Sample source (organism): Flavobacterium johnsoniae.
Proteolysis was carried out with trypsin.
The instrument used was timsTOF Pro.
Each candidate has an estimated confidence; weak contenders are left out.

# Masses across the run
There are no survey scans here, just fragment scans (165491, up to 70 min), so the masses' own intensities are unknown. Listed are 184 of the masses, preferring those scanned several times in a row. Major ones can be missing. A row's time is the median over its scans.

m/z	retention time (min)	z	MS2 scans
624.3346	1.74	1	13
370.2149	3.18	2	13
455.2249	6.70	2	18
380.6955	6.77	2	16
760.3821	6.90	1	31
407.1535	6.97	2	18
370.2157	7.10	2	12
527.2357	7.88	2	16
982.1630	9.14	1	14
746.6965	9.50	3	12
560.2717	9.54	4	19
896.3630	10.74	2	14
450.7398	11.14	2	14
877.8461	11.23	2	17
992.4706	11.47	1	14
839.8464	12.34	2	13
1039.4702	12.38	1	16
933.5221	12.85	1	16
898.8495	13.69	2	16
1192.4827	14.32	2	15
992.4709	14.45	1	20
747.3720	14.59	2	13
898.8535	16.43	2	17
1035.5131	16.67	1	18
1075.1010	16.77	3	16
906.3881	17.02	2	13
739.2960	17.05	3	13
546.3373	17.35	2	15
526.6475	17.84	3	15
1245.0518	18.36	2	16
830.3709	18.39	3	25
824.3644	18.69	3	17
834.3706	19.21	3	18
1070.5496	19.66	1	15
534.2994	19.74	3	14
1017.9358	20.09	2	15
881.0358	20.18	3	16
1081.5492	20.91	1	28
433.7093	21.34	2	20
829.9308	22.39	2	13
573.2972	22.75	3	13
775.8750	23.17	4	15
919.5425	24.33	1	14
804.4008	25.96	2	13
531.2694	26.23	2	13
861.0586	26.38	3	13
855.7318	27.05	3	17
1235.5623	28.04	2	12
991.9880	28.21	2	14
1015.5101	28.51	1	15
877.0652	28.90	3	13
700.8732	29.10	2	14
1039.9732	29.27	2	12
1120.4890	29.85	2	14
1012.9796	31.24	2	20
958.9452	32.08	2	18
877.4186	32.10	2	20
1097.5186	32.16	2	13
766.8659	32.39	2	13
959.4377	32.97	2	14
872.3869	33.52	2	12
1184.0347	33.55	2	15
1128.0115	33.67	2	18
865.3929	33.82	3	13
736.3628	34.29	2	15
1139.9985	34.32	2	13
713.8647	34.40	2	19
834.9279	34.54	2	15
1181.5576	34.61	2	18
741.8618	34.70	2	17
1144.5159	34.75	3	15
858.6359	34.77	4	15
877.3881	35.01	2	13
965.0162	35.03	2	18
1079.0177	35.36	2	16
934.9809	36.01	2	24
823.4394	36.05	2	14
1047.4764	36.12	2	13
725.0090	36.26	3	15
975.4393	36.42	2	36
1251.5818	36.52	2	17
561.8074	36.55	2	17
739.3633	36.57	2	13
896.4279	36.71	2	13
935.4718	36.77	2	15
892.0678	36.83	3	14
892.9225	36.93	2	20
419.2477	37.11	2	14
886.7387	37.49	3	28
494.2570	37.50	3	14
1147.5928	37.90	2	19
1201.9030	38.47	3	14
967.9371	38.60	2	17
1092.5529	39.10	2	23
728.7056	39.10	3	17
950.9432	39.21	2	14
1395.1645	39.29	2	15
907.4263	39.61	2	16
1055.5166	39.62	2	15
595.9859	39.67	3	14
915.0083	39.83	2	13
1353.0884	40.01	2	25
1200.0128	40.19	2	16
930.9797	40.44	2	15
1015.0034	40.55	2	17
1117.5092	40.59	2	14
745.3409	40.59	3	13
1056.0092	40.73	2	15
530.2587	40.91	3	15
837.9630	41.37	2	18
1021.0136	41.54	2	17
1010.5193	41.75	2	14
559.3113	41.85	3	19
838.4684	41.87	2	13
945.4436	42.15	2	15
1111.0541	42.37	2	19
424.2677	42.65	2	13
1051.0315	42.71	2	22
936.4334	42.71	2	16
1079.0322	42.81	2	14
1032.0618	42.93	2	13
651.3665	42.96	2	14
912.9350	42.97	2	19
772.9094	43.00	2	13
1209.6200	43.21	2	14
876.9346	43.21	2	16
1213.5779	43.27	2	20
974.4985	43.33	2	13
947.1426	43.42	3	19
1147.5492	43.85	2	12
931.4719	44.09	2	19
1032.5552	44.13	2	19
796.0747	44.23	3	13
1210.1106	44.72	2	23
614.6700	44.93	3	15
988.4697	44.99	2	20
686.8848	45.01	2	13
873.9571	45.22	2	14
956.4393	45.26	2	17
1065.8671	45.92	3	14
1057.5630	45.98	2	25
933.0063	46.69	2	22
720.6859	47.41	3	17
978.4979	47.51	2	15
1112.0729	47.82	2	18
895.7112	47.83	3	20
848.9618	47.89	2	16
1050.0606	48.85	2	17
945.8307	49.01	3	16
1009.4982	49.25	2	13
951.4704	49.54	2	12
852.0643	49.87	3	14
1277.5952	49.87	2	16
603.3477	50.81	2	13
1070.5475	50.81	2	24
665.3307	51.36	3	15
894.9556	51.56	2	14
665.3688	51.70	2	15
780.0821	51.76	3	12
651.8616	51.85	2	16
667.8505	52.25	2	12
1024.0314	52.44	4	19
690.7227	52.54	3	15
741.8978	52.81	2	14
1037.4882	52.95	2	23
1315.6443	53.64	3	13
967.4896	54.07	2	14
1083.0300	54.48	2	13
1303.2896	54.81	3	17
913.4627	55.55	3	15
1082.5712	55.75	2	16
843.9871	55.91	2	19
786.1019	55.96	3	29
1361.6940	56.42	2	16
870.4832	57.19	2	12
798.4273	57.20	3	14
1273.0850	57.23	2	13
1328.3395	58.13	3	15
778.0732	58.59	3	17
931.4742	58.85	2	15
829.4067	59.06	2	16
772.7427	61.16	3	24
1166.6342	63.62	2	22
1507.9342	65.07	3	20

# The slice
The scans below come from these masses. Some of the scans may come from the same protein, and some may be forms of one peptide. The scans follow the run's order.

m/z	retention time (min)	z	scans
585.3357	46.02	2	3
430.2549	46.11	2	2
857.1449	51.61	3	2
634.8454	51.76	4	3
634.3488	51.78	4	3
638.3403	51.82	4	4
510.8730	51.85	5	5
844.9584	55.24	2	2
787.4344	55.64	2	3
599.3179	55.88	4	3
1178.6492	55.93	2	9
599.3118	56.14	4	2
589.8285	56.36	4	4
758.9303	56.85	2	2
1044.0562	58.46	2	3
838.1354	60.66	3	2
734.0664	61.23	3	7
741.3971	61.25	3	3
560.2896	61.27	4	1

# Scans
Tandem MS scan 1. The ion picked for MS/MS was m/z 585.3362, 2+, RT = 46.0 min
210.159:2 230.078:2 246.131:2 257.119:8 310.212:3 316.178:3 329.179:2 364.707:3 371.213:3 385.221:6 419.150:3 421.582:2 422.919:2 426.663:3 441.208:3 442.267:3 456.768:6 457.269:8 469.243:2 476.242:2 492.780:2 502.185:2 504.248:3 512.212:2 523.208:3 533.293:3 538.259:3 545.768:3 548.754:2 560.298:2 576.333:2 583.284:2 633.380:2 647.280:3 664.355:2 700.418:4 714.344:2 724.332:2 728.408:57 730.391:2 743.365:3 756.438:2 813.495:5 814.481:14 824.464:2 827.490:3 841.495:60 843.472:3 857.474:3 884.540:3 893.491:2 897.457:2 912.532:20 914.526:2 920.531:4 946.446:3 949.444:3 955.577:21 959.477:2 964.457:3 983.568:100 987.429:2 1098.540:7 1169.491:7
Peaks accounted for:
ion	m/z
y4	329.18
y5 +L	442.27
b3 +RLD	385.22
b6 +FPV	728.41
b6++	364.71
b7 +L	841.50
b8 +A	912.53
b8++	456.77
b9 +A	983.57
b7-NH3	824.46
a6	700.42
a7	813.50
a8	884.54
a9	955.58
prec-H2O++	576.33
internal PVL	310.21
Best match: RLDFPVLAAPA - confident
Source protein: RagB/SusD domain protein (Fjoh_0404, A5FMX2)

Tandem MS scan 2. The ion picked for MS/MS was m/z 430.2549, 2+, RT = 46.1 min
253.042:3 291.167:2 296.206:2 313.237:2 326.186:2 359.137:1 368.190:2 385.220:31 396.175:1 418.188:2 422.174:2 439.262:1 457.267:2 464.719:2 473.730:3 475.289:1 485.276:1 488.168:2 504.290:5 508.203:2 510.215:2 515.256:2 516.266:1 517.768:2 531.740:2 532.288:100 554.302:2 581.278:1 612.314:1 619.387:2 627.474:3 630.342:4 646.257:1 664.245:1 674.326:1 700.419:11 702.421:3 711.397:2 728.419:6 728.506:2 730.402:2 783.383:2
Peaks accounted for:
ion	m/z
y4	475.29
b3 +RLD	385.22
b4 +F	532.29
b6 +PV	728.42
b3-NH3	368.19
b4-NH3	515.26
b5-NH3	612.31
a4	504.29
a6	700.42
Best match: RLDFPVL - likely
Source protein: RagB/SusD domain protein (Fjoh_0404, A5FMX2), if the peptide is right

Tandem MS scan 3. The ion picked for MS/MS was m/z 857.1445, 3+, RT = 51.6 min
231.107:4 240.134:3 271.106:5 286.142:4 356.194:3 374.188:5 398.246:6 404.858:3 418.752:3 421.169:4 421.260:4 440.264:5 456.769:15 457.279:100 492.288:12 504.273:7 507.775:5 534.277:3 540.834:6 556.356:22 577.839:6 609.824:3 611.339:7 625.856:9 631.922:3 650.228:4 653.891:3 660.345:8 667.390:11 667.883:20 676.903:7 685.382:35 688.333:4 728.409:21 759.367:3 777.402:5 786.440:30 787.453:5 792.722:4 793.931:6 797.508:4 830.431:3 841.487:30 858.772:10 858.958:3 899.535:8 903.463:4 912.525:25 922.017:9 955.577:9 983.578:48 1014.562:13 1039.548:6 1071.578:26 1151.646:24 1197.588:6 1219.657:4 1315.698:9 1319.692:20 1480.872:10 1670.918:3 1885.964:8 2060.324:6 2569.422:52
Against scan 1, this peptide measures about 1399.75 Da heavier. The peaks in common include scan 1's b6, b7, b8, b8++ and b9.
Peaks accounted for:
ion	m/z
y4	556.36
y6 +TE	786.44
y7 +I	899.54
y8 +D	1014.56
y8++	507.78
y9 +G	1071.58
y10++ +F	609.82
y11 +T	1319.69
y11++	660.35
y14++ +PAV	793.93
b6	728.41
b7 +L	841.49
b8 +A	912.53
b8++	456.77
b9 +A	983.58
b9++	492.29
b11 +PA	1151.65
b12++ +V	625.86
b16	1670.92
y3-NH3	440.26
y5-H2O	667.39
b5-H2O	611.34
b6-NH3++	356.19
b13-NH3++	667.88
a9	955.58
prec	2569.42
internal AAP	240.13
internal GDI	286.14
internal TFGD	421.17
internal FPVL	457.28
Best match: RLDFPVLAAPAVTFGDITEVPK(+57.02)R - likely
Source protein: RagB/SusD domain protein (Fjoh_0404, A5FMX2), if the peptide is right

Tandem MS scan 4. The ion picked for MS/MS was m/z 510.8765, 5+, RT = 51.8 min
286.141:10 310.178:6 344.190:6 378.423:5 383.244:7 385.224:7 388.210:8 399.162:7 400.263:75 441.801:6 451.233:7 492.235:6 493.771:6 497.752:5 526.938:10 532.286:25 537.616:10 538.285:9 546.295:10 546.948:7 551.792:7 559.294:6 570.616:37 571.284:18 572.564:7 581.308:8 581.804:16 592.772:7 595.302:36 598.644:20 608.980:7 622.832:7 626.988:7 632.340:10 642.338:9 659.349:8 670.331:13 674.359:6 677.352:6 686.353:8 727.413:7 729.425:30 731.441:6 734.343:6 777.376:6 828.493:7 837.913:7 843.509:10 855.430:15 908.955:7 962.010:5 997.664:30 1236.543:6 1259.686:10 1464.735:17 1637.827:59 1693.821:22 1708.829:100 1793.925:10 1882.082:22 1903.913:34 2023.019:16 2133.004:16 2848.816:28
Peaks accounted for: nothing assigned
Best match: no confident match

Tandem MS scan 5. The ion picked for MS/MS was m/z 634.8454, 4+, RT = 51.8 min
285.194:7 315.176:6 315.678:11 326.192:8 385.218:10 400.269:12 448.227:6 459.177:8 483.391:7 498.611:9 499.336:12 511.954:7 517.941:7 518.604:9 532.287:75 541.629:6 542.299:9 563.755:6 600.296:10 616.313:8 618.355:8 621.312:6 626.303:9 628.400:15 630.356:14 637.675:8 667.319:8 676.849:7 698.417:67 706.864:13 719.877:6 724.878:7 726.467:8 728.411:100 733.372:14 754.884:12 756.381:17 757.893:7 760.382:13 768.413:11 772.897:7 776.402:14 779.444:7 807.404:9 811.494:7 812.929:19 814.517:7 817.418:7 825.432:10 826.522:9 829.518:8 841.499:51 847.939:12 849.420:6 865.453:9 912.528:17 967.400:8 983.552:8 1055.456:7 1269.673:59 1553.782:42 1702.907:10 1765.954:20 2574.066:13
Against scan 1, the neutral mass is about 1366.69 Da heavier. The peaks in common include that scan's b3, b6, b7, b8 and b9.
Peaks accounted for:
ion	m/z
y3 +PKR	400.27
y4 +V	499.34
y14	1553.78
y14+++	518.60
y15++ +A	812.93
y21+++	756.38
b3 +RLD	385.22
b4 +F	532.29
b5++ +P	315.18
b6 +V	728.41
b7 +L	841.50
b8 +A	912.53
b9 +A	983.55
b16++	847.94
y13-H2O++	719.88
Best match: RLDFPVLAAPAVTFGDITEVPKR, carrying an aluminium ion in place of three protons (+23.958 Da) at an undetermined site - probable
Source protein: RagB/SusD domain protein (Fjoh_0404, A5FMX2)

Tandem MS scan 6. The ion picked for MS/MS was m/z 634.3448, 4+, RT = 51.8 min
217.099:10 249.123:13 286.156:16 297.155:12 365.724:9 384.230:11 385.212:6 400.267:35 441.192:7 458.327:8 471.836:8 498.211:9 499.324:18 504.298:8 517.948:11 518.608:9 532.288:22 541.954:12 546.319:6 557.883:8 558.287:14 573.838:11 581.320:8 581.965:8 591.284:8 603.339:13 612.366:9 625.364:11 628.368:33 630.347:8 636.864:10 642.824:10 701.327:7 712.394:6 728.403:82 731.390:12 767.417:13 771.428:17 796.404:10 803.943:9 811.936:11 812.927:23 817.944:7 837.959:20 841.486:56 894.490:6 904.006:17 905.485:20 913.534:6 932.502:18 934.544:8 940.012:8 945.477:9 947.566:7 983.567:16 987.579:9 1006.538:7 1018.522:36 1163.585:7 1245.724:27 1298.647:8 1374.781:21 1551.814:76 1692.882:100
Compared with scan 5, the neutral mass is about 2.00 Da lighter. Shared peaks include that scan's b3, b4, b6, b7, b9 and y3. Moved by the same mass, divided by the ion's charge: scan 5's y14+++ to 517.95, y15++ to 811.94.
Peaks accounted for:
ion	m/z
y3 +PKR	400.27
y5 +EV	628.37
y11++	642.82
y14 +PAV	1551.81
y14+++	517.95
y15++ +A	811.94
y17++ +LA	904.01
b3 +RLD	385.21
b4 +F	532.29
b6 +PV	728.40
b7 +L	841.49
b9 +AA	983.57
b16	1692.88
b19++ +ITE	1018.52
y6-NH3	712.39
y14-H2O++	767.42
b17-H2O++	894.49
b18-NH3++	945.48
internal TF	249.12
Best match: RLDFPVLAAPAVTFGDITEVPKR with a sodium ion in place of a proton (+21.982 Da) (unlocalised) - probable
Source protein: RagB/SusD domain protein (Fjoh_0404, A5FMX2)

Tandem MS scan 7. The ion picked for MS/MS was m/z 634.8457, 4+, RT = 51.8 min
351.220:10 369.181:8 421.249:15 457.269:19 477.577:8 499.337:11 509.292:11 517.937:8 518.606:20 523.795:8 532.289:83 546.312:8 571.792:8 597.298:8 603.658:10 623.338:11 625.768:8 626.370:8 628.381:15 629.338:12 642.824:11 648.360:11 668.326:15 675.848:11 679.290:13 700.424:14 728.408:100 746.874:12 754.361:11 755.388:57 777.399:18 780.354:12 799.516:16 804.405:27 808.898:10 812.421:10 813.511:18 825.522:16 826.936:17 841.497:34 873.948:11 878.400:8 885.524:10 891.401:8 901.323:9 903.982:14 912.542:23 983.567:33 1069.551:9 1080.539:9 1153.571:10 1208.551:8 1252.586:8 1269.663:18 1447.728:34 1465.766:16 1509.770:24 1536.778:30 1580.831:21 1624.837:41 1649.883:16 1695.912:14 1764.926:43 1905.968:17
Peaks accounted for:
ion	m/z
y4	499.34
y5 +E	628.38
y14++	777.40
y14+++	518.61
y15 +A	1624.84
y17+++ +LA	603.66
b4	532.29
b5 +P	629.34
b6 +V	728.41
b7 +L	841.50
b7++	421.25
b8 +A	912.54
b9 +A	983.57
y14-NH3	1536.78
y15-NH3++	804.41
Best match: RLDFPVLAAPAVTFGDITEVPKR and an aluminium ion in place of three protons (+23.958 Da), position not fixed by the fragments - possible
Source protein: RagB/SusD domain protein (Fjoh_0404, A5FMX2), if the peptide is right

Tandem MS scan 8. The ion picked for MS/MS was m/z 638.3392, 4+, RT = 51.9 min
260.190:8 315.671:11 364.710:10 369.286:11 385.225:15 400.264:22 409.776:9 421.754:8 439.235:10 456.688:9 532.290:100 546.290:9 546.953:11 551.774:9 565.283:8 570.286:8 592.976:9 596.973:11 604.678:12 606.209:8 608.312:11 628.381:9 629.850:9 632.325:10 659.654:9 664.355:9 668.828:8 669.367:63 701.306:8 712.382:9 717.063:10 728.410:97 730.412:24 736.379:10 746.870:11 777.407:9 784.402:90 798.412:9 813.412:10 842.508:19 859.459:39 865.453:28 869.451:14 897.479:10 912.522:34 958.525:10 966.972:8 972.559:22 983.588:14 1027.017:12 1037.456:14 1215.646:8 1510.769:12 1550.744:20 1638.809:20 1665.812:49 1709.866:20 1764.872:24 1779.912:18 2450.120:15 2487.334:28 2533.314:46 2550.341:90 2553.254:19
Peaks accounted for:
ion	m/z
y3 +PKR	400.26
y5 +EV	628.38
y7 +IT	842.51
y7++	421.75
y14++	784.40
y15 +A	1638.81
y15+++	546.95
y16 +A	1709.87
y17+++ +L	608.31
b3 +RLD	385.23
b4 +F	532.29
b6 +PV	728.41
b6++	364.71
b8 +LA	912.52
y14-NH3	1550.74
prec	2550.34
Best match: RLDFPVLAAPAVTFGDITEVPKR, carrying a calcium ion in place of two protons (+37.947 Da) at an undetermined site - possible
Source protein: RagB/SusD domain protein (Fjoh_0404, A5FMX2), if the peptide is right

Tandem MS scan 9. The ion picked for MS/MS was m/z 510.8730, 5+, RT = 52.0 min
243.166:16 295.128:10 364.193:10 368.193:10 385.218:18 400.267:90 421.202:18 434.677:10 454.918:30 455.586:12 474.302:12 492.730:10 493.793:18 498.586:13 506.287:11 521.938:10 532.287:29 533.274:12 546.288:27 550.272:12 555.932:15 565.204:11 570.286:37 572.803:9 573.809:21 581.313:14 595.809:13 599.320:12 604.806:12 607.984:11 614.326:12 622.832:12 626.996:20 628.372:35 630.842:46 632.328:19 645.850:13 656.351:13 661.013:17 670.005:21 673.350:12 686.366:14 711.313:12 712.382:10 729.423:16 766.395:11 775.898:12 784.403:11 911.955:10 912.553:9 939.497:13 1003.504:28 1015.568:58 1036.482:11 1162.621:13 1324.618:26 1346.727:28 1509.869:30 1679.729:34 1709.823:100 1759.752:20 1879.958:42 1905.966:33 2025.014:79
Peaks accounted for:
ion	m/z
y3 +PKR	400.27
y5 +EV	628.37
y6 +T	729.42
y14++	784.40
y16 +AA	1709.82
y17++ +L	911.96
b3 +RLD	385.22
b4 +F	532.29
b3-NH3	368.19
b18-NH3	1905.97
Best match: RLDFPVLAAPAVTFGDITEVPKR, carrying a calcium ion in place of two protons (+37.947 Da) at an undetermined site - possible
Source protein: RagB/SusD domain protein (Fjoh_0404, A5FMX2), if the peptide is right

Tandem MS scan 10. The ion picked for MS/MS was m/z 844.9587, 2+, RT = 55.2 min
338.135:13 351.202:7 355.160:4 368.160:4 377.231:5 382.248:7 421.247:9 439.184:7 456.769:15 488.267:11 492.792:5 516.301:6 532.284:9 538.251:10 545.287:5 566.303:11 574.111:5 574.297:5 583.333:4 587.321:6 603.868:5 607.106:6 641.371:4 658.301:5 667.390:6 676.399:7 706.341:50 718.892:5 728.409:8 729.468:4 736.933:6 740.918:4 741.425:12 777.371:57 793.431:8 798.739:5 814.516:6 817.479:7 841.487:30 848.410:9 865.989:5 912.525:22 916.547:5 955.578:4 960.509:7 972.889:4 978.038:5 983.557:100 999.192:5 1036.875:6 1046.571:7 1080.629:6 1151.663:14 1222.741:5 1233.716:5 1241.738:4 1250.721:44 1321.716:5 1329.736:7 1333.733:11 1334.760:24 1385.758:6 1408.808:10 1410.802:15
Compared with scan 1, the neutral mass is about 519.25 Da heavier. Recurring here: that scan's b6, b7, b8, b8++ and b9. Moved by the same mass: scan 1's y4 to 848.41 (y9 here).
Peaks accounted for:
ion	m/z
y3 +FGD	338.14
y4 +T	439.18
y5 +V	538.25
y7 +PA	706.34
y8 +A	777.37
y9 +A	848.41
b4	532.28
b6 +PV	728.41
b7 +L	841.49
b8 +A	912.53
b8++	456.77
b9 +A	983.56
b10 +P	1080.63
b11 +A	1151.66
b12 +V	1250.72
b13++ +T	676.40
b12-NH3	1233.72
b13-NH3	1334.76
b13-H2O++	667.39
b14-H2O++	740.92
b14-NH3++	741.43
a9	955.58
Best match: RLDFPVLAAPAVTFGD - confident
Source protein: RagB/SusD domain protein (Fjoh_0404, A5FMX2)

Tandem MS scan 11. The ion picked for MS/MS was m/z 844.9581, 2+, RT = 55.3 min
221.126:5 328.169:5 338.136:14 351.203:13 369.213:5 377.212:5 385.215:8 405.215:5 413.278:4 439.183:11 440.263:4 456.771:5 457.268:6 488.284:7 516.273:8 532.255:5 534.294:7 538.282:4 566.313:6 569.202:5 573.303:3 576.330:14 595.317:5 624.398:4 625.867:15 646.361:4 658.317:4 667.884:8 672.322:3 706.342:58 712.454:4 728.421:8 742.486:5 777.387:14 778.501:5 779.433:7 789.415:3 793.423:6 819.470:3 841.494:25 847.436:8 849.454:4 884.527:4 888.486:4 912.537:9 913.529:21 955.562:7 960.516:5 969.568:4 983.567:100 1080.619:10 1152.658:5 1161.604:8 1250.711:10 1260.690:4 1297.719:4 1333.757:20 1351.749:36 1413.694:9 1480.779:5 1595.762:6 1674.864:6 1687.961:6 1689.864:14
Same precursor as scan 10 and at about the same time. The peaks in common include scan 10's b8++, b9, b10, b12, y3, y4, y7 and y8.
Peaks accounted for:
ion	m/z
y3 +FGD	338.14
y4 +T	439.18
y7 +PAV	706.34
y8 +A	777.39
b3 +RLD	385.22
b6 +FPV	728.42
b7 +L	841.49
b8 +A	912.54
b8++	456.77
b9 +A	983.57
b10 +P	1080.62
b11++ +A	576.33
b12 +V	1250.71
b12++	625.87
b13 +T	1351.75
b13-H2O	1333.76
b13-NH3++	667.88
internal PAVT	369.21
internal VTFG	405.22
internal PAVTFG	573.30
Best match: RLDFPVLAAPAVTFGD - confident
Source protein: RagB/SusD domain protein (Fjoh_0404, A5FMX2)

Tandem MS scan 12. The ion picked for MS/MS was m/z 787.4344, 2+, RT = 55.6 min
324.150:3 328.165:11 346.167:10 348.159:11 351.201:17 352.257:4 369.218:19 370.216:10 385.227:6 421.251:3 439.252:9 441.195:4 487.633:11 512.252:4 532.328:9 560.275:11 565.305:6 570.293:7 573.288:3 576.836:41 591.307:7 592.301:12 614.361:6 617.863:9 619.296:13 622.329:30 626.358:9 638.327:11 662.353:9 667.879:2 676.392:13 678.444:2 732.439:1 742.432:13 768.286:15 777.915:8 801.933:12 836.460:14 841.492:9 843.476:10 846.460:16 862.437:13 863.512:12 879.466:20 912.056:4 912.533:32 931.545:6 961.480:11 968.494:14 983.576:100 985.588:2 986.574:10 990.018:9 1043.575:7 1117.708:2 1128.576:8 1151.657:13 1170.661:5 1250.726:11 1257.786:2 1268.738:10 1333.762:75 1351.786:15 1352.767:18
Against scan 11, this peptide measures about 115.05 Da lighter. Shared peaks include that scan's b7, b8, b9 and b12. Moved by the same mass: scan 11's y7 to 591.31 (y6 here), y8 to 662.35 (y7 here).
Peaks accounted for:
ion	m/z
y3 +TFG	324.15
y6 +PAV	591.31
y7 +A	662.35
y9 +LA	846.46
b3 +RLD	385.23
b7	841.49
b7++	421.25
b8 +A	912.53
b9 +A	983.58
b11 +PA	1151.66
b12 +V	1250.73
b13 +T	1351.79
b13++	676.39
b13-H2O	1333.76
b13-NH3++	667.88
Best match: RLDFPVLAAPAVTFG - confident
Source protein: RagB/SusD domain protein (Fjoh_0404, A5FMX2)

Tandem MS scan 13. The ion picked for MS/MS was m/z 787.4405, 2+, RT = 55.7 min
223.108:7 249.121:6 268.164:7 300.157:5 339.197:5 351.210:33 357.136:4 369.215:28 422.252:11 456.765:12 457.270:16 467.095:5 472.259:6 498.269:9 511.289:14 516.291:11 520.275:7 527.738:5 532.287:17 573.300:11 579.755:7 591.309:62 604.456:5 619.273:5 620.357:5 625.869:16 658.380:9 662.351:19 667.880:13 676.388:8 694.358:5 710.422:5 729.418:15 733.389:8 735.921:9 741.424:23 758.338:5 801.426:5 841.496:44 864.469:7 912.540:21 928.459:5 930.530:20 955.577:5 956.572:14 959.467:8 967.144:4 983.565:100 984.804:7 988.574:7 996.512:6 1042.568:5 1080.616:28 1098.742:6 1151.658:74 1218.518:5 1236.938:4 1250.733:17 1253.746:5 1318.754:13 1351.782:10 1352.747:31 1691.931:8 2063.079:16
Same precursor as scan 12 and at about the same time. The peaks in common include that scan's b8, b9, b11, b12, b13, b13++, y6 and y7.
Peaks accounted for:
ion	m/z
y2 +FG	223.11
y6	591.31
y7 +A	662.35
y8 +A	733.39
b4	532.29
b7 +PVL	841.50
b8 +A	912.54
b8++	456.77
b9 +A	983.57
b10 +P	1080.62
b11 +A	1151.66
b12 +V	1250.73
b12++	625.87
b13 +T	1351.78
b13++	676.39
y6-H2O	573.30
b13-NH3++	667.88
b14-NH3++	741.42
a9	955.58
internal PAV	268.16
internal PAVT	369.22
Best match: RLDFPVLAAPAVTFG - confident
Source protein: RagB/SusD domain protein (Fjoh_0404, A5FMX2)

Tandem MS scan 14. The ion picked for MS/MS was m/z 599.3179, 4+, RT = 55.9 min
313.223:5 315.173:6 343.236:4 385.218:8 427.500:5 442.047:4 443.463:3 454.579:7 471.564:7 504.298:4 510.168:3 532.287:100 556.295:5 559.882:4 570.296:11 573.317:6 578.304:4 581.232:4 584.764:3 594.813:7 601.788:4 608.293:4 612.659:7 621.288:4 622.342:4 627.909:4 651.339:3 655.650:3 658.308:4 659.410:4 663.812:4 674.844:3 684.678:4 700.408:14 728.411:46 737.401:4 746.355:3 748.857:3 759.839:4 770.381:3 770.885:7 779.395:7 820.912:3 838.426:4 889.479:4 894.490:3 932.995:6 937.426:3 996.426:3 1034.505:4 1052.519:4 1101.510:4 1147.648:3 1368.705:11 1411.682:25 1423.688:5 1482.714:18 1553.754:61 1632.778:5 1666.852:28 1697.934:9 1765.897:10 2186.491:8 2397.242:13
Peaks accounted for:
ion	m/z
y3 +VPK	343.24
y5 +TE	573.32
y13	1411.68
y14 +A	1482.71
y15 +A	1553.75
y16 +L	1666.85
y17 +V	1765.90
b3 +RLD	385.22
b4 +F	532.29
b5++ +P	315.17
b6 +V	728.41
y5-NH3	556.30
a6	700.41
prec-H2O++++	594.81
Best match: RLDFPVLAAPAVTFGDITEVPK with a potassium ion in place of a proton (+37.956 Da) (unlocalised) - possible
Source protein: RagB/SusD domain protein (Fjoh_0404, A5FMX2), if the peptide is right

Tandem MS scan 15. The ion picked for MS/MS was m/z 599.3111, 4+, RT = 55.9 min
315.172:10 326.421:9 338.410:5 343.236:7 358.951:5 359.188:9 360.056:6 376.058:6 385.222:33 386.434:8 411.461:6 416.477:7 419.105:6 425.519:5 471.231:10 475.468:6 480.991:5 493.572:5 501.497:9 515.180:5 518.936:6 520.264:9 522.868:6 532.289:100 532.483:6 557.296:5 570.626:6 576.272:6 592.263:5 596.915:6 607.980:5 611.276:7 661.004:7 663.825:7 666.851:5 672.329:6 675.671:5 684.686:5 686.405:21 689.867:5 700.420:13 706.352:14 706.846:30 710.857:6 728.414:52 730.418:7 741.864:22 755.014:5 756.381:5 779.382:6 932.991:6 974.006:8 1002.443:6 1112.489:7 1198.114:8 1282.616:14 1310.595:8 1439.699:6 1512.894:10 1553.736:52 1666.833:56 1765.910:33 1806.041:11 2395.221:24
Peaks accounted for:
ion	m/z
y3 +VPK	343.24
y6 +ITE	686.41
y13++	706.35
y14++ +A	741.86
y15 +A	1553.74
y16 +L	1666.83
y17 +V	1765.91
b3 +RLD	385.22
b4 +F	532.29
b5++ +P	315.17
b6 +V	728.41
a6	700.42
Best match: RLDFPVLAAPAVTFGDITEVPK + a calcium ion in place of two protons (+37.947 Da) (site open) - possible
Source protein: RagB/SusD domain protein (Fjoh_0404, A5FMX2), if the peptide is right

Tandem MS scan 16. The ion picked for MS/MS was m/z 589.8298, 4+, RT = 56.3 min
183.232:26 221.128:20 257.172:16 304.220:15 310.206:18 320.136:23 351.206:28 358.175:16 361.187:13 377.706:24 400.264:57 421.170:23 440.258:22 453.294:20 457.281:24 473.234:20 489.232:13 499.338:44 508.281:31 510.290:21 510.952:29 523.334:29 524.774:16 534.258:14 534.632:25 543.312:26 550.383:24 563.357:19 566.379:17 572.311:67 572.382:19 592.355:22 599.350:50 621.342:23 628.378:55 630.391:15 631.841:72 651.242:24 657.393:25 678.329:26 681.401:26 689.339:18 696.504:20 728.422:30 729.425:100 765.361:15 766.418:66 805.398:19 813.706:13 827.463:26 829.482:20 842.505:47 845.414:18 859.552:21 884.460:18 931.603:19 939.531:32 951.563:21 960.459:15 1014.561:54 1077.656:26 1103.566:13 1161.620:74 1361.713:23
Peaks accounted for:
ion	m/z
y3 +PKR	400.26
y4 +V	499.34
y5 +E	628.38
y6 +T	729.43
y7 +I	842.51
y9 +GD	1014.56
y10 +F	1161.62
y11++ +T	631.84
b4	473.23
b5 +V	572.31
b8 +LAA	827.46
y8-H2O	939.53
b3-H2O	358.18
internal TFGD	421.17
internal FPVL	457.28
Best match: LDFPVLAAPAVTFGDITEVPKR - confident
Source protein: RagB/SusD domain protein (Fjoh_0404, A5FMX2)

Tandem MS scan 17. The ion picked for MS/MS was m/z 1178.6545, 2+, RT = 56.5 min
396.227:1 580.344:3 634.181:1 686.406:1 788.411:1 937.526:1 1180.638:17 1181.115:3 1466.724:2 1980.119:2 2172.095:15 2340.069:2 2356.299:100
Peaks accounted for:
ion	m/z
prec	2356.30
Best match: LDFPVLAAPAVTFGDITEVPKR - possible
Source protein: RagB/SusD domain protein (Fjoh_0404, A5FMX2), if the peptide is right

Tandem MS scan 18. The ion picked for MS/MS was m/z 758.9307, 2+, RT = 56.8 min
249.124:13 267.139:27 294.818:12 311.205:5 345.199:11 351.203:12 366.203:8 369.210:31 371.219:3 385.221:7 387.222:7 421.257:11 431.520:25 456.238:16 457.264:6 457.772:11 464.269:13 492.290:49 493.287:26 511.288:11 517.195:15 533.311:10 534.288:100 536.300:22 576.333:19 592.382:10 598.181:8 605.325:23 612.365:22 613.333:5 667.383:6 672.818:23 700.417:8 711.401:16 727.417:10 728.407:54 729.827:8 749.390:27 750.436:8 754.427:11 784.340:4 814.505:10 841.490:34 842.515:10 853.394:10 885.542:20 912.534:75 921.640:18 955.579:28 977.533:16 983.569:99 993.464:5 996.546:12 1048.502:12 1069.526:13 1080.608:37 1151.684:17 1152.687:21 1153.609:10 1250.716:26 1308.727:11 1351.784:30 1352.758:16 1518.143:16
Compared with scan 12, this peptide measures about 57.01 Da lighter. The peaks in common include that scan's b3, b7, b7++, b8, b9, b12 and b13. Moved by the same mass: scan 12's y3 to 267.14 (y2 here), y6 to 534.29 (y5 here).
Peaks accounted for:
ion	m/z
y2 +TF	267.14
y3 +V	366.20
y5 +PA	534.29
y6 +A	605.33
b3 +RLD	385.22
b6 +FPV	728.41
b7 +L	841.49
b7++	421.26
b8 +A	912.53
b9 +A	983.57
b9++	492.29
b10 +P	1080.61
b11++ +A	576.33
b12 +V	1250.72
b13 +T	1351.78
y2-H2O	249.12
b13-H2O++	667.38
a6	700.42
a9	955.58
Best match: RLDFPVLAAPAVTF - confident
Source protein: RagB/SusD domain protein (Fjoh_0404, A5FMX2)

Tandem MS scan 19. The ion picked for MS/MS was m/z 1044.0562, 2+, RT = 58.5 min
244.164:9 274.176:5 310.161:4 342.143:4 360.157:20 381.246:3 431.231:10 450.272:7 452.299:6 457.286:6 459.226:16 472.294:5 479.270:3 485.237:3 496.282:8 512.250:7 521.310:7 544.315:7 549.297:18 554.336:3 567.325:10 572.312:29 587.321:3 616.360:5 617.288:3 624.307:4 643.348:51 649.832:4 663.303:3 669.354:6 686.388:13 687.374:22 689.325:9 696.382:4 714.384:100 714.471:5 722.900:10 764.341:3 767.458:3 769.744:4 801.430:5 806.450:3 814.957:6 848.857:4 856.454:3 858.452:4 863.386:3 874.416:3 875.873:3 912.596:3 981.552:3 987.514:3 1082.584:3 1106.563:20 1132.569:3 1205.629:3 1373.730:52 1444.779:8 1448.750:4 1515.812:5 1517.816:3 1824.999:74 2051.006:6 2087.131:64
Peaks accounted for:
ion	m/z
y2 +PK	244.16
y7	801.43
y8 +G	858.45
y10 +TF	1106.56
y11 +V	1205.63
y13 +PA	1373.73
y13++	687.37
y14 +A	1444.78
y14++	722.90
y15 +A	1515.81
y16++ +L	814.96
y18 +PV	1825.00
b3 +DFP	360.16
b4 +V	459.23
b5 +L	572.31
b6 +A	643.35
b7 +A	714.38
b10 +PAV	981.55
b11 +T	1082.58
y9-H2O	987.51
y16-NH3++	806.45
b3-H2O	342.14
b7-H2O	696.38
a4	431.23
a5	544.32
a7	686.39
internal FPVL	457.29
Best match: DFPVLAAPAVTFGDITEVPK - confident
Source protein: RagB/SusD domain protein (Fjoh_0404, A5FMX2)

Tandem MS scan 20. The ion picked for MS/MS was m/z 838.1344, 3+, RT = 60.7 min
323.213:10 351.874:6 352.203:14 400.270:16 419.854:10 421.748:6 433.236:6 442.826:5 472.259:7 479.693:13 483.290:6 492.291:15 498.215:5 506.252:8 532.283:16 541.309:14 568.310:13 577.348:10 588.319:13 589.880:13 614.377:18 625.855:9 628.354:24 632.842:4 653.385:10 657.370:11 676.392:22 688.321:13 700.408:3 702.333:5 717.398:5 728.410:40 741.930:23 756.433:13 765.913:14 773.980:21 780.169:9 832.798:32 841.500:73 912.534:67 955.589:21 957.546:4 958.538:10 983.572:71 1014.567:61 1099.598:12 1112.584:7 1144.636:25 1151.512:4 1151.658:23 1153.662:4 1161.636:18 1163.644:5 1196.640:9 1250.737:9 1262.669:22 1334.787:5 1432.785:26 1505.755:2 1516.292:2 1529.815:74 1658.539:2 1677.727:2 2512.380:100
Against scan 6, the neutral mass is about 21.97 Da lighter. The peaks in common include that scan's b4, b6, b7, b9 and y3. Shifted by that mass: scan 6's y14 to 1529.82.
Peaks accounted for:
ion	m/z
y3 +PKR	400.27
y8	957.55
y9 +G	1014.57
y10 +F	1161.64
y11 +T	1262.67
y13 +AV	1432.79
y14 +P	1529.82
b4	532.28
b6 +PV	728.41
b7 +L	841.50
b8 +A	912.53
b9 +A	983.57
b9++	492.29
b11 +PA	1151.66
b12 +V	1250.74
b12++	625.86
b13++ +T	676.39
b9-H2O++	483.29
Best match: RLDFPVLAAPAVTFGDITEVPKR - confident
Source protein: RagB/SusD domain protein (Fjoh_0404, A5FMX2)

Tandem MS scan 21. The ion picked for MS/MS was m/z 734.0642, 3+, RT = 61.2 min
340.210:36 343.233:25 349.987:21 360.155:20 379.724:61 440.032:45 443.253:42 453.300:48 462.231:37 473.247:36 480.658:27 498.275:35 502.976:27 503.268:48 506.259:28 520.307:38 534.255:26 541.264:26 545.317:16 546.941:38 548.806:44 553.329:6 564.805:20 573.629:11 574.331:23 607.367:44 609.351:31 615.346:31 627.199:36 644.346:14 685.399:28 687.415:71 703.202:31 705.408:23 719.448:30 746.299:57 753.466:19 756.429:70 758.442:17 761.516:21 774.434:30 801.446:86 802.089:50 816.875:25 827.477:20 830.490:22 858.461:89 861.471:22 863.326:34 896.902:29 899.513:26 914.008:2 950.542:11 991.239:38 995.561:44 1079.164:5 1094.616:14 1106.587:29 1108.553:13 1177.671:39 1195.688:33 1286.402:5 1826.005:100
Compared with scan 19, this peptide measures about 113.07 Da heavier. Recurring here: that scan's y7, y8 and y10. Moved by the same mass: scan 19's b5 to 685.40 (b6 here), b6 to 756.43 (b7 here), b10 to 1094.62 (b11 here).
Peaks accounted for:
ion	m/z
y3 +VPK	343.23
y7	801.45
y8 +G	858.46
y9++ +F	503.27
y10 +T	1106.59
b4	473.25
b6 +VL	685.40
b7 +A	756.43
b8 +A	827.48
b10 +PA	995.56
b11 +V	1094.62
b12 +T	1195.69
b12-H2O	1177.67
internal DFP	360.16
internal ITEV	443.25
Best match: LDFPVLAAPAVTFGDITEVPK - confident
Source protein: RagB/SusD domain protein (Fjoh_0404, A5FMX2)

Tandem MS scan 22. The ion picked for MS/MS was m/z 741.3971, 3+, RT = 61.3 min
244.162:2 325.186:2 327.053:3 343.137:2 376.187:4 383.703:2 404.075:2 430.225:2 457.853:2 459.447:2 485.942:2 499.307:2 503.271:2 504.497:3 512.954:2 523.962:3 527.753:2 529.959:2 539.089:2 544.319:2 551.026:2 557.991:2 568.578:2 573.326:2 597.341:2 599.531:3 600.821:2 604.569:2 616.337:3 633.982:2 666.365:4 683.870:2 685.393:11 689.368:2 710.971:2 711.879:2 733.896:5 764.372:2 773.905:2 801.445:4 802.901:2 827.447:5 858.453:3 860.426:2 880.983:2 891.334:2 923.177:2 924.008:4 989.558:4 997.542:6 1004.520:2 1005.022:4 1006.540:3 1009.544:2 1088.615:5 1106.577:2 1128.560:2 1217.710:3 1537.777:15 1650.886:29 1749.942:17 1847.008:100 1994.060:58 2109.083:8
Peaks accounted for: nothing assigned
Best match: not identified

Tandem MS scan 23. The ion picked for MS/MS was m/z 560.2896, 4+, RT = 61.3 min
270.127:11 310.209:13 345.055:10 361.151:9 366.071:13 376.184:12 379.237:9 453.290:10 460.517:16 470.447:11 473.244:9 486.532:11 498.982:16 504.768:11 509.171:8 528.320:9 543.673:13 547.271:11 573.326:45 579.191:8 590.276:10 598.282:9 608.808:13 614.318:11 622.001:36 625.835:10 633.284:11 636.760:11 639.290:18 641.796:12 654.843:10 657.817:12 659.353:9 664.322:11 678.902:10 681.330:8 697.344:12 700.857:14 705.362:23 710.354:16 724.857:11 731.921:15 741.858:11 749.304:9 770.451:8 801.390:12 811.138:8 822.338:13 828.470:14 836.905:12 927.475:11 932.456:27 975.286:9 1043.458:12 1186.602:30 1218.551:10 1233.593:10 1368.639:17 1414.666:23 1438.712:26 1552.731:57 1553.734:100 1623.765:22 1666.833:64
Peaks accounted for:
ion	m/z
y5	573.33
y9	1043.46
y12++ +AVT	657.82
y14++ +AP	741.86
y15 +A	1553.73
y16 +L	1666.83
b3 +LDF	376.18
b4 +P	473.24
b15	1552.73
y13-H2O++	697.34
internal PVL	310.21
Best match: LDFPVLAAPAVTFGDITEVPK with a calcium ion in place of two protons (+37.947 Da); the site is not settled - possible
Source protein: RagB/SusD domain protein (Fjoh_0404, A5FMX2), if the peptide is right

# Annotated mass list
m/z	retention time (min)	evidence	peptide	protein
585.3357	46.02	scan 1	RLDFPVLAAPA	RagB/SusD domain protein (A5FMX2)
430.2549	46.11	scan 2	RLDFPVL (uncertain)	RagB/SusD domain protein (A5FMX2), if the peptide is right
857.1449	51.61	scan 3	RLDFPVLAAPAVTFGDITEVPK(+57.02)R (uncertain)	RagB/SusD domain protein (A5FMX2), if the peptide is right
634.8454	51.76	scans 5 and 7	RLDFPVLAAPAVTFGDITEVPKR with an aluminium ion in place of three protons (+23.958 Da); the site is not settled	RagB/SusD domain protein (A5FMX2)
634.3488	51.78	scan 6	RLDFPVLAAPAVTFGDITEVPKR + a sodium ion in place of a proton (+21.982 Da) (site open)	RagB/SusD domain protein (A5FMX2)
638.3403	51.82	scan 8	RLDFPVLAAPAVTFGDITEVPKR, carrying a calcium ion in place of two protons (+37.947 Da) at an undetermined site (only a guess)	RagB/SusD domain protein (A5FMX2), if the peptide is right
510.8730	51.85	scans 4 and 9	RLDFPVLAAPAVTFGDITEVPKR plus a calcium ion in place of two protons (+37.947 Da), site not determined (only a guess)	RagB/SusD domain protein (A5FMX2), if the peptide is right
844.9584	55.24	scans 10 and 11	RLDFPVLAAPAVTFGD	RagB/SusD domain protein (A5FMX2)
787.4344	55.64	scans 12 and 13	RLDFPVLAAPAVTFG	RagB/SusD domain protein (A5FMX2)
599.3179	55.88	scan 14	RLDFPVLAAPAVTFGDITEVPK, carrying a potassium ion in place of a proton (+37.956 Da) at an undetermined site (only a guess)	RagB/SusD domain protein (A5FMX2), if the peptide is right
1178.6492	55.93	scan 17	LDFPVLAAPAVTFGDITEVPKR (uncertain)	RagB/SusD domain protein (A5FMX2), if the peptide is right
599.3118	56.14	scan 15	RLDFPVLAAPAVTFGDITEVPK with a calcium ion in place of two protons (+37.947 Da); the site is not settled (only a guess)	RagB/SusD domain protein (A5FMX2), if the peptide is right
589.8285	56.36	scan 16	LDFPVLAAPAVTFGDITEVPKR	RagB/SusD domain protein (A5FMX2)
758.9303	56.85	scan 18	RLDFPVLAAPAVTF	RagB/SusD domain protein (A5FMX2)
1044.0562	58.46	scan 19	DFPVLAAPAVTFGDITEVPK	RagB/SusD domain protein (A5FMX2)
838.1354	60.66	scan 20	RLDFPVLAAPAVTFGDITEVPKR	RagB/SusD domain protein (A5FMX2)
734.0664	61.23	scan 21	LDFPVLAAPAVTFGDITEVPK	RagB/SusD domain protein (A5FMX2)
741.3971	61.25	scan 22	unlabelled	-
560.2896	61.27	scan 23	LDFPVLAAPAVTFGDITEVPK with a calcium ion in place of two protons (+37.947 Da); the site is not settled (only a guess)	RagB/SusD domain protein (A5FMX2), if the peptide is right

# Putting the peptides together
- Scans 1, 5, 6, 10, 11, 12, 13, 16, 18, 19, 20 and 21: 8 peptides of RagB/SusD domain protein (Fjoh_0404, A5FMX2). These scans cover residues 430-452 of its 488 residues. Scans 2, 3, 7, 8, 9, 14, 15, 17 and 23 may belong here too.